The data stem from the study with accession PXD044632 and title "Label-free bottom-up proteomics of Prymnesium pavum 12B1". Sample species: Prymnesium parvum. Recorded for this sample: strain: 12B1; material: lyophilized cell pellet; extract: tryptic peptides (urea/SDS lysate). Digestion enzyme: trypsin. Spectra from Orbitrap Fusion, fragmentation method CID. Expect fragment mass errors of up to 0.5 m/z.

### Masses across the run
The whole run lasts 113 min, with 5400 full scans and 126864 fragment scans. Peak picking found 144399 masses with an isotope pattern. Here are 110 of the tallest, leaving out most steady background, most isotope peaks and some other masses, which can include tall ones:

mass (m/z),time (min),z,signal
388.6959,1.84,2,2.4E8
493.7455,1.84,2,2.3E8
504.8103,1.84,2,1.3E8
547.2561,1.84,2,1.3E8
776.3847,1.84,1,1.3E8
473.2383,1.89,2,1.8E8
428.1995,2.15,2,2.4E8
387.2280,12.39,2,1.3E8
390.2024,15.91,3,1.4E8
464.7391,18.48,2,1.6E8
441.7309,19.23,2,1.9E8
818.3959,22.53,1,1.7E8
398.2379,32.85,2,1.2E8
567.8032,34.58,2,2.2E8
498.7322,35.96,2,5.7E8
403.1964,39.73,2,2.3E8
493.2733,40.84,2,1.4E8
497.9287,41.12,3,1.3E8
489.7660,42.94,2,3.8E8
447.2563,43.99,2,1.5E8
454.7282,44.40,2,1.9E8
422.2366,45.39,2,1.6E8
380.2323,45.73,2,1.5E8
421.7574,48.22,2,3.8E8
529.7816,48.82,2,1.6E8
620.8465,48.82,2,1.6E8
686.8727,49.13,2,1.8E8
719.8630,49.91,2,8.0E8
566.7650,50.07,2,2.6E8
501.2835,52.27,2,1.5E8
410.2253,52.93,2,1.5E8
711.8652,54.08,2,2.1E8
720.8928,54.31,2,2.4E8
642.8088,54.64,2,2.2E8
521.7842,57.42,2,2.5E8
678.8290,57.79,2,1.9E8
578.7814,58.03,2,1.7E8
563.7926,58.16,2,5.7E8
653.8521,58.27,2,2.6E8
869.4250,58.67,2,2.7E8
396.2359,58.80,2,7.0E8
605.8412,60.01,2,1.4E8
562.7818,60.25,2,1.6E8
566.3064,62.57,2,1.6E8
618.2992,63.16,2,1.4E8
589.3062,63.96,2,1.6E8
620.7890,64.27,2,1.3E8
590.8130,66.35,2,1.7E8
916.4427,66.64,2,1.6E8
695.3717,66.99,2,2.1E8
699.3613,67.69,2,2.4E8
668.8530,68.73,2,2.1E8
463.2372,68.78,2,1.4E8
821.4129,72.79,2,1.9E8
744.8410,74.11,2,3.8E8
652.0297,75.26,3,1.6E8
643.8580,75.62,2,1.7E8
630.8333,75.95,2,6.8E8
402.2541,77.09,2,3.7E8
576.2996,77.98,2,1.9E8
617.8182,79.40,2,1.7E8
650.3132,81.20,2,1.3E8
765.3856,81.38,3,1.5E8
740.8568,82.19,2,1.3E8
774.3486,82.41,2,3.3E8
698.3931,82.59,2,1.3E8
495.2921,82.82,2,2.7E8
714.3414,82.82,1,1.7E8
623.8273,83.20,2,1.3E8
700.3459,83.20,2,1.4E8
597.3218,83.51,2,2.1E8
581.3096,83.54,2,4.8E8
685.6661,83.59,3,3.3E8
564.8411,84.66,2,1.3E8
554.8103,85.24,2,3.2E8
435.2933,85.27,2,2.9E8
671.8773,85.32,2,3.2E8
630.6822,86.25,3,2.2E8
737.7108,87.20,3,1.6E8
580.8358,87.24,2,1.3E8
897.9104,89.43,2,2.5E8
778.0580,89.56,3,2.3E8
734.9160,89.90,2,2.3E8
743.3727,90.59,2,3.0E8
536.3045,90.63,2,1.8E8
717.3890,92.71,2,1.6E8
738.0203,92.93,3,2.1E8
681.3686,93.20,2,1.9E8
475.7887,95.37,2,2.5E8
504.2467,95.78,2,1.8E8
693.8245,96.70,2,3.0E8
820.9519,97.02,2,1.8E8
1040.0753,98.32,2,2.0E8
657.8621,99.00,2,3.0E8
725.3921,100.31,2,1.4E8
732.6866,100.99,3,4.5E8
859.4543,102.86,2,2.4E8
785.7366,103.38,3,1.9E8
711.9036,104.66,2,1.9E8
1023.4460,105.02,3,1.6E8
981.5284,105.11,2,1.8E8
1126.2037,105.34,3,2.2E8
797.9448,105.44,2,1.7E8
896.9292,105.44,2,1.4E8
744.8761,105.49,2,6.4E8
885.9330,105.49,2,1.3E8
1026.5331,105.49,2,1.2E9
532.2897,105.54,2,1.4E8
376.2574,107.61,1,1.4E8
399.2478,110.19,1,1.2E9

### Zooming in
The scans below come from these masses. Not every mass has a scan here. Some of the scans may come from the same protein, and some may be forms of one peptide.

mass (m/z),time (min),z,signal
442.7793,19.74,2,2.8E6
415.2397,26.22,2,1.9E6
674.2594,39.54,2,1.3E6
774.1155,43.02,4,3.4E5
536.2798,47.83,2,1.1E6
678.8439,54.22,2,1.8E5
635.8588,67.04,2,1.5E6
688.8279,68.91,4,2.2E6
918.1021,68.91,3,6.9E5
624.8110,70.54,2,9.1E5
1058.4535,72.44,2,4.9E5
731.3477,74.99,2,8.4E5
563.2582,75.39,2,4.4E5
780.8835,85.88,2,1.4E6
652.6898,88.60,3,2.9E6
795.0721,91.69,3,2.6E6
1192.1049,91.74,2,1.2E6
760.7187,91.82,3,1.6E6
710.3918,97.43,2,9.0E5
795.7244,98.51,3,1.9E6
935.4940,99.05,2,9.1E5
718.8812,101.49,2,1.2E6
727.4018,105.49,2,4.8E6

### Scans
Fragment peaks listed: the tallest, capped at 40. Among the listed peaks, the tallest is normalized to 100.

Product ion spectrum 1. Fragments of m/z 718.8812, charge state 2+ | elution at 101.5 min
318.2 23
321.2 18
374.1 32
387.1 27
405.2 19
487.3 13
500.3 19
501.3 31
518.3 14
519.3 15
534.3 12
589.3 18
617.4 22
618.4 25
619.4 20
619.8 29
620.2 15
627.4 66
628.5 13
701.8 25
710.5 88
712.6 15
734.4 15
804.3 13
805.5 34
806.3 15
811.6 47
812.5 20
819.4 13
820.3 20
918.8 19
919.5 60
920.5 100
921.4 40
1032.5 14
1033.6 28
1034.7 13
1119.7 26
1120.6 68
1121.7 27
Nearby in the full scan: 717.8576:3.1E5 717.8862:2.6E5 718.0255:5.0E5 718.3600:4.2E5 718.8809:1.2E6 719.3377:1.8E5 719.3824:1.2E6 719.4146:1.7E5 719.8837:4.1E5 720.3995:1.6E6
Candidates, best first: {"GFLSIDDTTIGGLK": "99%"}
Identified fragments:
318.2: b3
374.1: y4
405.2: b4
487.3: y5
500.3: b5-H2O
518.3: b5
919.5: y9
1032.5: y10
1119.7: y11
1120.6: b11
1121.7: b11 13C

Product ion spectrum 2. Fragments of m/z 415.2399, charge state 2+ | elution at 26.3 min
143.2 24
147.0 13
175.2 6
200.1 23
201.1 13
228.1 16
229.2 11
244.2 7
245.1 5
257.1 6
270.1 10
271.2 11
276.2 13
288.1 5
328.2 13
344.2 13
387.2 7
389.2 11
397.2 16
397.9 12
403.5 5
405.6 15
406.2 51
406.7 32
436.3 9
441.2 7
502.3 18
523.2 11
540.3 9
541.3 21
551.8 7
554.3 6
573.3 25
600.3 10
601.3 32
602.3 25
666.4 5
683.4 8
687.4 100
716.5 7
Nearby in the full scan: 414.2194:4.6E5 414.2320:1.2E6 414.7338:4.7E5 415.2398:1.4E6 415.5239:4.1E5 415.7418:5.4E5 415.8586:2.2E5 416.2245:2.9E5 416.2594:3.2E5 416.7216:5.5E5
Candidates, best first: {"AANALIEK": "99%"}
Identified fragments:
143.2: b2
147.0: y1
257.1: b3
276.2: y2
328.2: b4
344.2: y6^2
389.2: y3
406.2: prec-H2O^2
441.2: b5
502.3: y4
554.3: b6
573.3: y5
666.4: b7-NH3
683.4: b7
687.4: y6

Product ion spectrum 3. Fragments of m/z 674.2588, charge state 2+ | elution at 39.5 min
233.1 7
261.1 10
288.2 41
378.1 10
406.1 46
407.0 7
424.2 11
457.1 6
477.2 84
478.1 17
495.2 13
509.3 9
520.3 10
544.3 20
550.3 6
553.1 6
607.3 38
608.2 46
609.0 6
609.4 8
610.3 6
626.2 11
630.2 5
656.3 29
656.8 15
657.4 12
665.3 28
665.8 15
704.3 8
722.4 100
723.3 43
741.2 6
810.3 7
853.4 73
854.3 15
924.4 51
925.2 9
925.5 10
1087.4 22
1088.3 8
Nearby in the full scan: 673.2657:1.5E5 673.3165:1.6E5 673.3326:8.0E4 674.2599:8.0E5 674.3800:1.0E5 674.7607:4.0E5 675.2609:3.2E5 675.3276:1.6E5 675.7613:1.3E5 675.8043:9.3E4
Candidates, best first: {"EMYAMDSNSDGK": "99%"}
Identified fragments:
233.1: a2
261.1: b2
406.1: y4 or b3-H2O
424.2: b3
477.2: b4-H2O
478.1: b4-H2O 13C
495.2: b4
520.3: y5
544.3: y10^2
607.3: y6
608.2: b5-H2O
609.0: b5-H2O 13C
626.2: b5
665.3: prec-H2O^2
704.3: y7-H2O
722.4: y7
723.3: y7 13C
741.2: b6
810.3: b7-H2O
853.4: y8
854.3: y8 13C
924.4: y9
925.2: y9 13C
1087.4: y10
1088.3: y10 13C

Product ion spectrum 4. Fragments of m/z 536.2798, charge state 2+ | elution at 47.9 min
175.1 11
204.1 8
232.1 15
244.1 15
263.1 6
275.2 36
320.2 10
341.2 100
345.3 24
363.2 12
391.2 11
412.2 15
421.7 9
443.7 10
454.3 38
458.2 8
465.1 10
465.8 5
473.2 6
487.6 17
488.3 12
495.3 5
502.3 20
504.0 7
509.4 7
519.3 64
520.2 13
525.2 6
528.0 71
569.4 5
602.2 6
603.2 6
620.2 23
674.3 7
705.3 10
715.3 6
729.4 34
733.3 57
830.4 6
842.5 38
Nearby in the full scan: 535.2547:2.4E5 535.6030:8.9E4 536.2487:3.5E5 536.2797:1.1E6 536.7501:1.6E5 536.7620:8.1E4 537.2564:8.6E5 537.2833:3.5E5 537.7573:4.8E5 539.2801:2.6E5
Candidates, best first: unassigned

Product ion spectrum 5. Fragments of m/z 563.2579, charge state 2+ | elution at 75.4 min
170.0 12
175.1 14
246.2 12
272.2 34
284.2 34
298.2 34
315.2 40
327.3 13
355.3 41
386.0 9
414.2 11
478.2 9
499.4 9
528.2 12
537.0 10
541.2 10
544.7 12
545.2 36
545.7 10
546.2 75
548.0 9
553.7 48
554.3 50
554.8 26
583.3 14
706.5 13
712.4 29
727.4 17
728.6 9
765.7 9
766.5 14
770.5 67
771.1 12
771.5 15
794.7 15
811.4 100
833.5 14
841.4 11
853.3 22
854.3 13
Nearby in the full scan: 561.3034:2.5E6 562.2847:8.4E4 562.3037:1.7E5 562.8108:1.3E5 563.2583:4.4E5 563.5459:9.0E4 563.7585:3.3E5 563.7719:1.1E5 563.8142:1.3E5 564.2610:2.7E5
Candidates, best first: {"WQVEC(+57.02)FTR": "99%"}
Identified fragments:
175.1: y1
298.2: b2-NH3
315.2: b2
414.2: b3
554.3: prec-H2O^2
583.3: y4
712.4: y5
811.4: y6

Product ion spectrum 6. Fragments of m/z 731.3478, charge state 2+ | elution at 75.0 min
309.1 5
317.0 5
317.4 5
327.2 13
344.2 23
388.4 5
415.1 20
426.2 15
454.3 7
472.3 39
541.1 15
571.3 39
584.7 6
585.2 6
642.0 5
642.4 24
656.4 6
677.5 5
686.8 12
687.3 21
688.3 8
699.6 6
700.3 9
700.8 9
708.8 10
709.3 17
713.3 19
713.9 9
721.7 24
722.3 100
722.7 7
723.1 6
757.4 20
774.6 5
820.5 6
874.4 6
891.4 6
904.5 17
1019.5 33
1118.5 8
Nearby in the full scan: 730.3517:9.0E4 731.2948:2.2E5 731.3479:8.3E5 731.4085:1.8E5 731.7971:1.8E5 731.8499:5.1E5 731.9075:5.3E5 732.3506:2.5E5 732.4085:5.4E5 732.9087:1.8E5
Candidates, best first: {"QSQVDFDAPDLAR": "99%"}
Identified fragments:
327.2: b3-NH3
344.2: b3
426.2: b4-NH3
541.1: b5-NH3
571.3: y5
642.4: y6
687.3: b6-H2O
722.3: prec-H2O^2
757.4: y7
820.5: b7
874.4: b8-NH3
891.4: b8
904.5: y8
1019.5: y9
1118.5: y10

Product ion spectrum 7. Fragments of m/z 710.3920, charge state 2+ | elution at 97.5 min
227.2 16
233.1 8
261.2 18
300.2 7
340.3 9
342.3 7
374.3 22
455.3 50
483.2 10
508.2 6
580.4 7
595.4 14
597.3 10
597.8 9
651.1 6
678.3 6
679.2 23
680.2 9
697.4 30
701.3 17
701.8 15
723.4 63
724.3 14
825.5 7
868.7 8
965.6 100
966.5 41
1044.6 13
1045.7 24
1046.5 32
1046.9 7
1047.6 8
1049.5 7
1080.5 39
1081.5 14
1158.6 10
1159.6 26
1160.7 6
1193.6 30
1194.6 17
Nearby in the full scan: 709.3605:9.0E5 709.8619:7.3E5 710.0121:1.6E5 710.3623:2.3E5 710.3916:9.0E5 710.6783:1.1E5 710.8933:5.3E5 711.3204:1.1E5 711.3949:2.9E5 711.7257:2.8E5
Candidates, best first: {"LLLDPSSVSYGLR": "99%"}
Identified fragments:
227.2: b2
340.3: b3
455.3: b4
483.2: y9^2
508.2: y4
595.4: y5
597.3: y11^2
701.3: prec-H2O^2
825.5: b8
868.7: y8
965.6: y9
966.5: y9 13C
1080.5: y10
1081.5: y10 13C
1193.6: y11
1194.6: y11 13C

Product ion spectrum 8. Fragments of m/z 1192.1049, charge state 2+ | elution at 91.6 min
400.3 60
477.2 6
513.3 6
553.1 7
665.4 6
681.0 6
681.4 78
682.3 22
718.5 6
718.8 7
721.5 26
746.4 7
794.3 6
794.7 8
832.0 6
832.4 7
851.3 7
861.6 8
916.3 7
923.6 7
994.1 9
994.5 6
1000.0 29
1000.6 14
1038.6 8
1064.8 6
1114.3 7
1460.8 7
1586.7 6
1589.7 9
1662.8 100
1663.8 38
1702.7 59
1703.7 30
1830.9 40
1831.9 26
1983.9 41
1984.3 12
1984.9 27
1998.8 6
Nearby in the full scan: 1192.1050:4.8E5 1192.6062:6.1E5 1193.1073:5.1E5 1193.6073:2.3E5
Candidates, best first: {"LAAEPAPAPPTDDVDELPALPAGR": "90%"}
Identified fragments:
400.3: y4
513.3: y5
553.1: b6
681.4: y7
682.3: y7 13C
721.5: b8
794.7: y8
832.4: y16^2
916.3: y18^2
923.6: y9
1000.0: y20^2
1038.6: y10
1064.8: y21^2
1460.8: b15
1589.7: b16
1662.8: y16
1663.8: y16 13C
1702.7: b17
1703.7: b17 13C
1830.9: y18
1831.9: y18 13C
1983.9: b20
1998.8: y20

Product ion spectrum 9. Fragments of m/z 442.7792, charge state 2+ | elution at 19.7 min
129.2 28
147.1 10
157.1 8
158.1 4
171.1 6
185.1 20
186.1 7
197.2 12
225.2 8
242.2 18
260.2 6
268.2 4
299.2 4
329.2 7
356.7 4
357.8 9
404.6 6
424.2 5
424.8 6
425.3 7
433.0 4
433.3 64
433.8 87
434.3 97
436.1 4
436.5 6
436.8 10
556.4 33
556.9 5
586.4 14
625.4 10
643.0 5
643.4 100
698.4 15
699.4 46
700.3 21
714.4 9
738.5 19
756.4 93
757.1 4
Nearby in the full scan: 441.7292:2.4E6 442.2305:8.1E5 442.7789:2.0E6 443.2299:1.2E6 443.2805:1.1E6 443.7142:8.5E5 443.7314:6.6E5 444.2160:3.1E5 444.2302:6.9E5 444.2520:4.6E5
Candidates, best first: {"KLSPAQLK": "95%"}
Identified fragments:
129.2: y1-H2O
147.1: y1
225.2: b2-NH3
242.2: b2
260.2: y2
329.2: b3
434.3: prec-H2O^2
556.4: y5
625.4: b6
643.4: y6
738.5: b7
756.4: y7

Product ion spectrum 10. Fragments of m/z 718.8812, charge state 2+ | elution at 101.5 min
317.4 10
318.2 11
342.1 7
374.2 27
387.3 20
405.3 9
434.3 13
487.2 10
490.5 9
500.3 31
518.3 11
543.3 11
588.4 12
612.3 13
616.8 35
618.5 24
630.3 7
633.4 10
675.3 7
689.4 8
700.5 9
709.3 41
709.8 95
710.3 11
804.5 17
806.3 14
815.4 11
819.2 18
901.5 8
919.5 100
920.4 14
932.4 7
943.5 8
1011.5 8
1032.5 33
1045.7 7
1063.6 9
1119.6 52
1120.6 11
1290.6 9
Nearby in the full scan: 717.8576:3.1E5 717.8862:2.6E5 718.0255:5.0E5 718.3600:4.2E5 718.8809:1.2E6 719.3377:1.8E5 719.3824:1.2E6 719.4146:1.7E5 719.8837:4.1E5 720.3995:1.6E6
The same precursor as scan 1 and at about the same time. Shared peaks include that scan's b4, b5, b11, y4, y5, y9, y10 and y11.
Candidates, best first: {"GFLSIDDTTIGGLK": "99%"}
Identified fragments:
317.4: y3
318.2: b3
374.2: y4
387.3: b4-H2O
405.3: b4
487.2: y5
500.3: b5-H2O
518.3: b5
588.4: y6
616.8: y12^2
633.4: b6
689.4: y7
709.8: prec-H2O^2
804.5: y8
901.5: y9-H2O
919.5: y9
920.4: y9 13C
932.4: b9-H2O
1032.5: y10
1045.7: b10-H2O
1063.6: b10
1119.6: y11
1120.6: b11
1290.6: b13

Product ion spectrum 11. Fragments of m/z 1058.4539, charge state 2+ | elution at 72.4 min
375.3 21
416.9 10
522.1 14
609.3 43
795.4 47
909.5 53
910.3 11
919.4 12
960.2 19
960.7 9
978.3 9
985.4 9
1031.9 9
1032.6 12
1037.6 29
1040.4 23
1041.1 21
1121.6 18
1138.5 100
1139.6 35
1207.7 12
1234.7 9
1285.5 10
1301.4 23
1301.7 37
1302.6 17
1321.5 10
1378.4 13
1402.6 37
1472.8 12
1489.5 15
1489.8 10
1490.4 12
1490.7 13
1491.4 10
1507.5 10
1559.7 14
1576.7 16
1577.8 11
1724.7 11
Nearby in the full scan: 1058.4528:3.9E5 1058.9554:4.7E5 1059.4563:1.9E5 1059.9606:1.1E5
Candidates, best first: {"YDSSSSSTYTQNGESFSLR": "99%"}
Identified fragments:
375.3: y3
522.1: b5-H2O or y4
609.3: y5
795.4: y7
909.5: y8
910.3: y8 13C
919.4: y17^2
978.3: b9
1037.6: y9
1121.6: y10-NH3
1138.5: y10
1139.6: y10 13C
1207.7: b11
1301.7: y11
1302.6: y11 13C
1321.5: b12
1378.4: b13
1402.6: y12
1472.8: y13-NH3
1489.8: y13
1507.5: b14
1559.7: y14-NH3
1576.7: y14
1577.8: y14 13C
1724.7: b16-NH3

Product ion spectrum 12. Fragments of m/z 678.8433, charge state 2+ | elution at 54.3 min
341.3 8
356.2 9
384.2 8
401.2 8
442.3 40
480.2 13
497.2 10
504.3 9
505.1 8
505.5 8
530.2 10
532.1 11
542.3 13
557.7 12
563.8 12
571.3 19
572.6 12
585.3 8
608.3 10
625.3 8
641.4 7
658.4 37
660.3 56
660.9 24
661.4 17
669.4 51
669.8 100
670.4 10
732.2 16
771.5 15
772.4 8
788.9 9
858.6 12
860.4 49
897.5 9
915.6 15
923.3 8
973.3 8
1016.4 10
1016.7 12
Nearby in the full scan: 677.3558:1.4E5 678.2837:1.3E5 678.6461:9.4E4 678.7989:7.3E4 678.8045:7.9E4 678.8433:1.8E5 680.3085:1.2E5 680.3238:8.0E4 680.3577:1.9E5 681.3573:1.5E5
Candidates, best first: {"VGNLLGAGDGEGAAR": "60%"}
Identified fragments:
356.2: a4 or y4-H2O
384.2: b4
480.2: b5-NH3
497.2: b5
608.3: b7-NH3
625.3: b7
669.8: prec-H2O^2
732.2: y8
860.4: y10
973.3: y11

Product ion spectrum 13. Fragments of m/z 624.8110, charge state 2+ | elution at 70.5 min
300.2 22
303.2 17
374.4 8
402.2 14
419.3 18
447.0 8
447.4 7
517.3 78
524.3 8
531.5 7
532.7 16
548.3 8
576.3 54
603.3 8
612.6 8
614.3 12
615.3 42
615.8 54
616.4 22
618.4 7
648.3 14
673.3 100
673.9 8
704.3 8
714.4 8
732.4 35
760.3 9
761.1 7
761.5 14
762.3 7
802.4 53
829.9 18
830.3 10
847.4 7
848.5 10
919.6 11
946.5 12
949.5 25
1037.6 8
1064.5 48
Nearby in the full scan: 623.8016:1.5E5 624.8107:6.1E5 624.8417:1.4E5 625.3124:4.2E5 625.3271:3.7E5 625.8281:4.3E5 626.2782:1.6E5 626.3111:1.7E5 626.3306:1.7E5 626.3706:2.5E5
Candidates, best first: {"LADFEGVDVQR": "99%"}
Identified fragments:
300.2: b3
303.2: y2
402.2: y3
419.3: a4
447.4: b4
517.3: y4
532.7: y9^2
548.3: a5
576.3: b5
615.8: prec-H2O^2
673.3: y6
714.4: b7-H2O
732.4: b7
802.4: y7
847.4: b8
946.5: b9
949.5: y8
1064.5: y9

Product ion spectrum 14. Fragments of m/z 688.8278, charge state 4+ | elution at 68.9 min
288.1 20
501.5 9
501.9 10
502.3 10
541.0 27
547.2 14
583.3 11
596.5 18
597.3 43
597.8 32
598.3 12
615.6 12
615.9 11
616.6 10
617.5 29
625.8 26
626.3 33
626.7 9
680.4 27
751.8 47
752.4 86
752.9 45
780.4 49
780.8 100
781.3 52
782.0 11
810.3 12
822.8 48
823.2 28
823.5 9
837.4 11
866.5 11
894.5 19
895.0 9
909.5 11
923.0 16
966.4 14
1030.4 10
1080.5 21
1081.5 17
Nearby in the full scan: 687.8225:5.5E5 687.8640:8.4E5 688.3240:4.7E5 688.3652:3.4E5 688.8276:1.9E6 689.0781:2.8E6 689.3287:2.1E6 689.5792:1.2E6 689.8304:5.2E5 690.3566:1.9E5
Candidates, best first: {"DGDPAKPEVGGGLGPEPVKEEFGNGDGK": "90%"}
Identified fragments:
288.1: b3
501.9: y14^3
541.0: b12^2 or y10^2
547.2: y6
596.5: y18^3
597.3: b13^2
615.6: y19^3
626.3: b14^2
752.4: y14^2
780.8: y15^2
810.3: b8
822.8: y25^3
837.4: y16^2 or b18^2
909.5: b9
966.4: b10
1030.4: b21^2
1080.5: y10 or b12

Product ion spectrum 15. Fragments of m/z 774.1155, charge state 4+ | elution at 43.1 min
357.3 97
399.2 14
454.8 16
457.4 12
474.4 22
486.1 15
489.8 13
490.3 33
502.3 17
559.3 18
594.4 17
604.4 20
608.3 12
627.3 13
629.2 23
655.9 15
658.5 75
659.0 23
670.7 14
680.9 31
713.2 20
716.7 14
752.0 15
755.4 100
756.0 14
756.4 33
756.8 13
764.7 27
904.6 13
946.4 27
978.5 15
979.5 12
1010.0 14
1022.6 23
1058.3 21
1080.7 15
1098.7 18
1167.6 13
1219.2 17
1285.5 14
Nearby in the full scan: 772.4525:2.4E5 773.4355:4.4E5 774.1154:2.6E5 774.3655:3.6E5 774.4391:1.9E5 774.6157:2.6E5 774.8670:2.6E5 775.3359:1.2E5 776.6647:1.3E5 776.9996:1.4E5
Candidates, best first: unassigned

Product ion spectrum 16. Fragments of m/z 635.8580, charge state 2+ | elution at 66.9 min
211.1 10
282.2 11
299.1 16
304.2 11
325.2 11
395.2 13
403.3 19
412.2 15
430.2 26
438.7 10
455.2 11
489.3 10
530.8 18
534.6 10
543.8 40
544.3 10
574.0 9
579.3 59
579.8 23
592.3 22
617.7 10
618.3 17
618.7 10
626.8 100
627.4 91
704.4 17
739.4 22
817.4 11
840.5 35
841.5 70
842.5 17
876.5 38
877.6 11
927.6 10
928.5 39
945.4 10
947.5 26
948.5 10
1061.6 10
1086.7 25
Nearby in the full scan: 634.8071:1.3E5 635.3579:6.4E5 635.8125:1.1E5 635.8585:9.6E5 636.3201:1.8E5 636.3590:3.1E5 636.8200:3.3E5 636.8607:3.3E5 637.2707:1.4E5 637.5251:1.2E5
Candidates, best first: {"LPLAHFASSSLK": "99%"}
Identified fragments:
211.1: b2
395.2: b4
438.7: y8^2
530.8: y10^2
579.3: y11^2
592.3: y6
626.8: prec-H2O^2
739.4: y7
876.5: y8
877.6: y8 13C
947.5: y9
948.5: y9 13C

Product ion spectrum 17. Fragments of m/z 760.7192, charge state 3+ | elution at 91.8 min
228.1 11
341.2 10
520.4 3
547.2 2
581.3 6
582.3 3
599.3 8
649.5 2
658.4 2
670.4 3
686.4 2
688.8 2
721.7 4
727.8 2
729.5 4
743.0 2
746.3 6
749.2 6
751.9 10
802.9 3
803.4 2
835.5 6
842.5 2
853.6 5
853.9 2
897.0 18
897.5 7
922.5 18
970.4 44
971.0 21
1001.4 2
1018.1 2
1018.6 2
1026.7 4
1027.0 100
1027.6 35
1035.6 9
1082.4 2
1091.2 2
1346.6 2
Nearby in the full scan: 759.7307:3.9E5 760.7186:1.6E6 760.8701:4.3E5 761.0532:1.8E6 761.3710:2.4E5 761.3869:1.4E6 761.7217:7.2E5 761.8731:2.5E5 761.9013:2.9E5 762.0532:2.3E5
Candidates, best first: {"VQIFSTLDQMDANKDNLVTK": "90%"}
Identified fragments:
228.1: b2
341.2: b3
658.4: b6-H2O
746.3: y13^2
802.9: y14^2
853.6: y15^2
897.0: y16^2
970.4: y17^2
1018.1: y18-H2O^2
1027.0: y18^2

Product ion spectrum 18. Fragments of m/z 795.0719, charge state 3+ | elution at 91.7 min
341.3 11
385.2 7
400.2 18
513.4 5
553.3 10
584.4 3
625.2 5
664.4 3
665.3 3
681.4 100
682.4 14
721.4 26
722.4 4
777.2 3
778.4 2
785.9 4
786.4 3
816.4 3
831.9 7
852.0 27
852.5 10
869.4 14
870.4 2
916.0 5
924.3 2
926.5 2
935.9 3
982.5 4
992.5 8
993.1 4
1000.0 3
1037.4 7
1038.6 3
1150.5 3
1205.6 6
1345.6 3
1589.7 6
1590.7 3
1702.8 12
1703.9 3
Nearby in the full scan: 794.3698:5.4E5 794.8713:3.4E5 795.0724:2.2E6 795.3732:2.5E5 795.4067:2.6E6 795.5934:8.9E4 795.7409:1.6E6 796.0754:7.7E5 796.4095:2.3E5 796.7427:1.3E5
The same neutral mass as scan 8, in a different charge state and at about the same time. Recurring here: that scan's b16, b17, y4, y5, y7, y16^2, y18^2 and y20^2.
Candidates, best first: {"LAAEPAPAPPTDDVDELPALPAGR": "90%"}
Identified fragments:
341.3: y7^2
385.2: b4
400.2: y4
513.4: y5
553.3: b6
584.4: y6
681.4: y7
682.4: y7 13C
721.4: b8
722.4: b8 13C
786.4: b16-H2O^2
831.9: y16^2
852.0: b17^2
916.0: y18^2
935.9: b19^2
992.5: b20^2
1000.0: y20^2
1345.6: b14
1589.7: b16
1590.7: b16 13C
1702.8: b17
1703.9: b17 13C

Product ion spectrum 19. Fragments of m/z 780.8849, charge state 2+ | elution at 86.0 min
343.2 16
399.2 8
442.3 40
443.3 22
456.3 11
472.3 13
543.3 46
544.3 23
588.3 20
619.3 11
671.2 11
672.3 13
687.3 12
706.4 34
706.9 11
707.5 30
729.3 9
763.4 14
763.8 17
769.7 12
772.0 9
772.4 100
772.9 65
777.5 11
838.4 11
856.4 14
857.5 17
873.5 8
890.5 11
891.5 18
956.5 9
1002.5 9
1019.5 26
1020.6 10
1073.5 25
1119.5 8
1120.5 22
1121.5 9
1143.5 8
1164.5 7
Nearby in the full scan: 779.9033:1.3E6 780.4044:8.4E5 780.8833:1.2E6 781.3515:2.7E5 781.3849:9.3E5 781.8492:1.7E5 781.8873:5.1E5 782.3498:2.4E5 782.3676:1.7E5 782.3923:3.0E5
Candidates, best first: {"SFYSGELAYTPVAR": "90%"}
Identified fragments:
442.3: y4
543.3: y5
671.2: b6
706.4: y6
772.0: prec-H2O^2
772.9: prec-NH3^2
777.5: y7
873.5: y8-NH3
890.5: y8
1019.5: y9
1020.6: y9 13C
1119.5: b10

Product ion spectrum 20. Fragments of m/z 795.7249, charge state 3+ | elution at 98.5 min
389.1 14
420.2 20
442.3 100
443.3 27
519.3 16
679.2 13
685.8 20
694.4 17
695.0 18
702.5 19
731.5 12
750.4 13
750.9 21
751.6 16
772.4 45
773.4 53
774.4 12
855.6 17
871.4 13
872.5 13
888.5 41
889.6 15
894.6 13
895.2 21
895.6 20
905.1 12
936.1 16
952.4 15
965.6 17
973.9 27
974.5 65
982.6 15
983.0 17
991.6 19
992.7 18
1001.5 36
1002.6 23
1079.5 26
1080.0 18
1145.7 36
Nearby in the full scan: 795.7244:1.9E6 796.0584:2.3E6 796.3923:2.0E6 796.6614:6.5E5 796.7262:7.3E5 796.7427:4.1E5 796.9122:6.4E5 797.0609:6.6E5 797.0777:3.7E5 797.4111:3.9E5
Candidates, best first: no peptide assigned

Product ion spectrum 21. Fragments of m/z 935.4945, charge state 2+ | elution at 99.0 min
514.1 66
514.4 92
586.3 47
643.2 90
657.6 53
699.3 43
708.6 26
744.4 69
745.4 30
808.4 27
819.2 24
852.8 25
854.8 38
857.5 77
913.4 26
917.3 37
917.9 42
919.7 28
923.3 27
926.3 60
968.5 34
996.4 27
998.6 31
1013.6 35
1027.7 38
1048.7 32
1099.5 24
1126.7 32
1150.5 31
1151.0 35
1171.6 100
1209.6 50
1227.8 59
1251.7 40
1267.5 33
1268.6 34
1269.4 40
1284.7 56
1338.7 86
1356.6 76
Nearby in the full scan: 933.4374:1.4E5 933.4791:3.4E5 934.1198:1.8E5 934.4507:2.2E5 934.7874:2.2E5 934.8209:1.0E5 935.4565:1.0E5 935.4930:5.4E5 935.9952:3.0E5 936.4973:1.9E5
Candidates, best first: {"TNEQLLGSGILTEPELR": "90%"}
Identified fragments:
514.4: y4
586.3: b5
643.2: y5 or y12^2
699.3: b6
744.4: y6
745.4: y6 13C
819.2: y15-H2O^2
857.5: y7
926.3: prec-H2O^2
996.4: b10-NH3
1013.6: b10
1027.7: y9
1126.7: b11
1171.6: y11
1227.8: b12
1284.7: y12
1338.7: b13-H2O
1356.6: b13

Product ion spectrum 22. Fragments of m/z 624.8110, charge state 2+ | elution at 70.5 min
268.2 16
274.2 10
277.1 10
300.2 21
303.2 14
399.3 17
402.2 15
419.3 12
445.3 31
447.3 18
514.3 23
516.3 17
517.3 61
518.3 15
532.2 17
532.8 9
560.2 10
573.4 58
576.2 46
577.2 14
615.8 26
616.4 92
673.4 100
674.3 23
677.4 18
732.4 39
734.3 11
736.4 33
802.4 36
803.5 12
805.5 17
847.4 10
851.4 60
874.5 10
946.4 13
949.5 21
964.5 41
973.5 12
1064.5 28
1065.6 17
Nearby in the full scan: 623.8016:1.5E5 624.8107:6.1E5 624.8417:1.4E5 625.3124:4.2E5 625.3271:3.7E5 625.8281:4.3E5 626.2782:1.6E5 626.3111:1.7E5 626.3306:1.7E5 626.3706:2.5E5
The same precursor as scan 13 and at about the same time. Shared peaks include that scan's y2, y3, y4, y6, y7, y8, y9 and y9^2.
Candidates, best first: {"LADFEGVDVQR": "99%"}
Identified fragments:
300.2: b3
303.2: y2
402.2: y3
419.3: a4
447.3: b4
517.3: y4
518.3: y4 13C
532.8: y9^2
576.2: b5
577.2: b5 13C
615.8: prec-H2O^2
616.4: y5
673.4: y6
674.3: y6 13C
732.4: b7
802.4: y7
803.5: y7 13C
847.4: b8
946.4: b9
949.5: y8
1064.5: y9
1065.6: y9 13C

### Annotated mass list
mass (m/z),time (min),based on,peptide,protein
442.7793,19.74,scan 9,KLSPAQLK,EF-hand domain-containing protein (A0AB34J298)
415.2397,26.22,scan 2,AANALIEK,Peptidase A1 domain-containing protein (A0AB34JC65)
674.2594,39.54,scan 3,EMYAMDSNSDGK,EF-hand domain-containing protein (A0AB34J298)
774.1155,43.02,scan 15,no label,-
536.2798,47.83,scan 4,no label,-
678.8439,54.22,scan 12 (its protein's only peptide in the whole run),VGNLLGAGDGEGAAR (uncertain),"Protein DETOXIFICATION (A0AB34JE77), if the peptide is right (rests on one peptide)"
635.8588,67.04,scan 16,LPLAHFASSSLK,EF-hand domain-containing protein (A0AB34J298)
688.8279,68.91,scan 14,DGDPAKPEVGGGLGPEPVKEEFGNGDGK,EF-hand domain-containing protein (A0AB34J298)
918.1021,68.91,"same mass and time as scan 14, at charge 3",DGDPAKPEVGGGLGPEPVKEEFGNGDGK,EF-hand domain-containing protein (A0AB34J298)
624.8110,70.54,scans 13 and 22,LADFEGVDVQR,Letm1 RBD domain-containing protein (A0AB34J563)
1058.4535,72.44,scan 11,YDSSSSSTYTQNGESFSLR,Peptidase A1 domain-containing protein (A0AB34JC65)
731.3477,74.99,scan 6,QSQVDFDAPDLAR,JmjC domain-containing protein (A0AB34IXC6)
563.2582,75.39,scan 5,WQVEC(+57.02)FTR,Xaa-Pro aminopeptidase (A0AB34ITT1)
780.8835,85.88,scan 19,SFYSGELAYTPVAR,Peptidase A1 domain-containing protein (A0AB34JC65)
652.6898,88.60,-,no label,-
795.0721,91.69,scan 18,LAAEPAPAPPTDDVDELPALPAGR,EF-hand domain-containing protein (A0AB34J298)
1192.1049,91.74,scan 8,LAAEPAPAPPTDDVDELPALPAGR,EF-hand domain-containing protein (A0AB34J298)
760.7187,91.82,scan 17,VQIFSTLDQMDANKDNLVTK,EF-hand domain-containing protein (A0AB34J298)
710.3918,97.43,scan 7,LLLDPSSVSYGLR,Xaa-Pro aminopeptidase (A0AB34ITT1)
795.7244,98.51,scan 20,no label,-
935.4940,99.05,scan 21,TNEQLLGSGILTEPELR,Letm1 RBD domain-containing protein (A0AB34J563)
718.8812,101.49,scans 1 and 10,GFLSIDDTTIGGLK,Peptidase A1 domain-containing protein (A0AB34JC65)
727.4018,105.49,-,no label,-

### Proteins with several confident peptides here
- Scans 1, 2, 10, 11 and 19: 4 peptides of Peptidase A1 domain-containing protein (AB1Y20_022885, A0AB34JC65). These scans cover residues 104-122, 130-143, 221-234 and 282-289 of its 376 residues.
- Scans 3, 8, 9, 14, 16, 17 and 18: 6 peptides of EF-hand domain-containing protein (AB1Y20_005069, A0AB34J298). These scans cover residues 8-35, 44-51, 68-79, 145-168, 204-223 and 331-342 of its 386 residues.
- Scans 5 and 7: 2 peptides of Xaa-Pro aminopeptidase (AB1Y20_007803, A0AB34ITT1). These scans cover residues 327-339 and 480-487 of its 672 residues.
- Scans 13, 21 and 22: 2 peptides of Letm1 RBD domain-containing protein (AB1Y20_005196, A0AB34J563). These scans cover residues 163-179 and 236-246 of its 593 residues.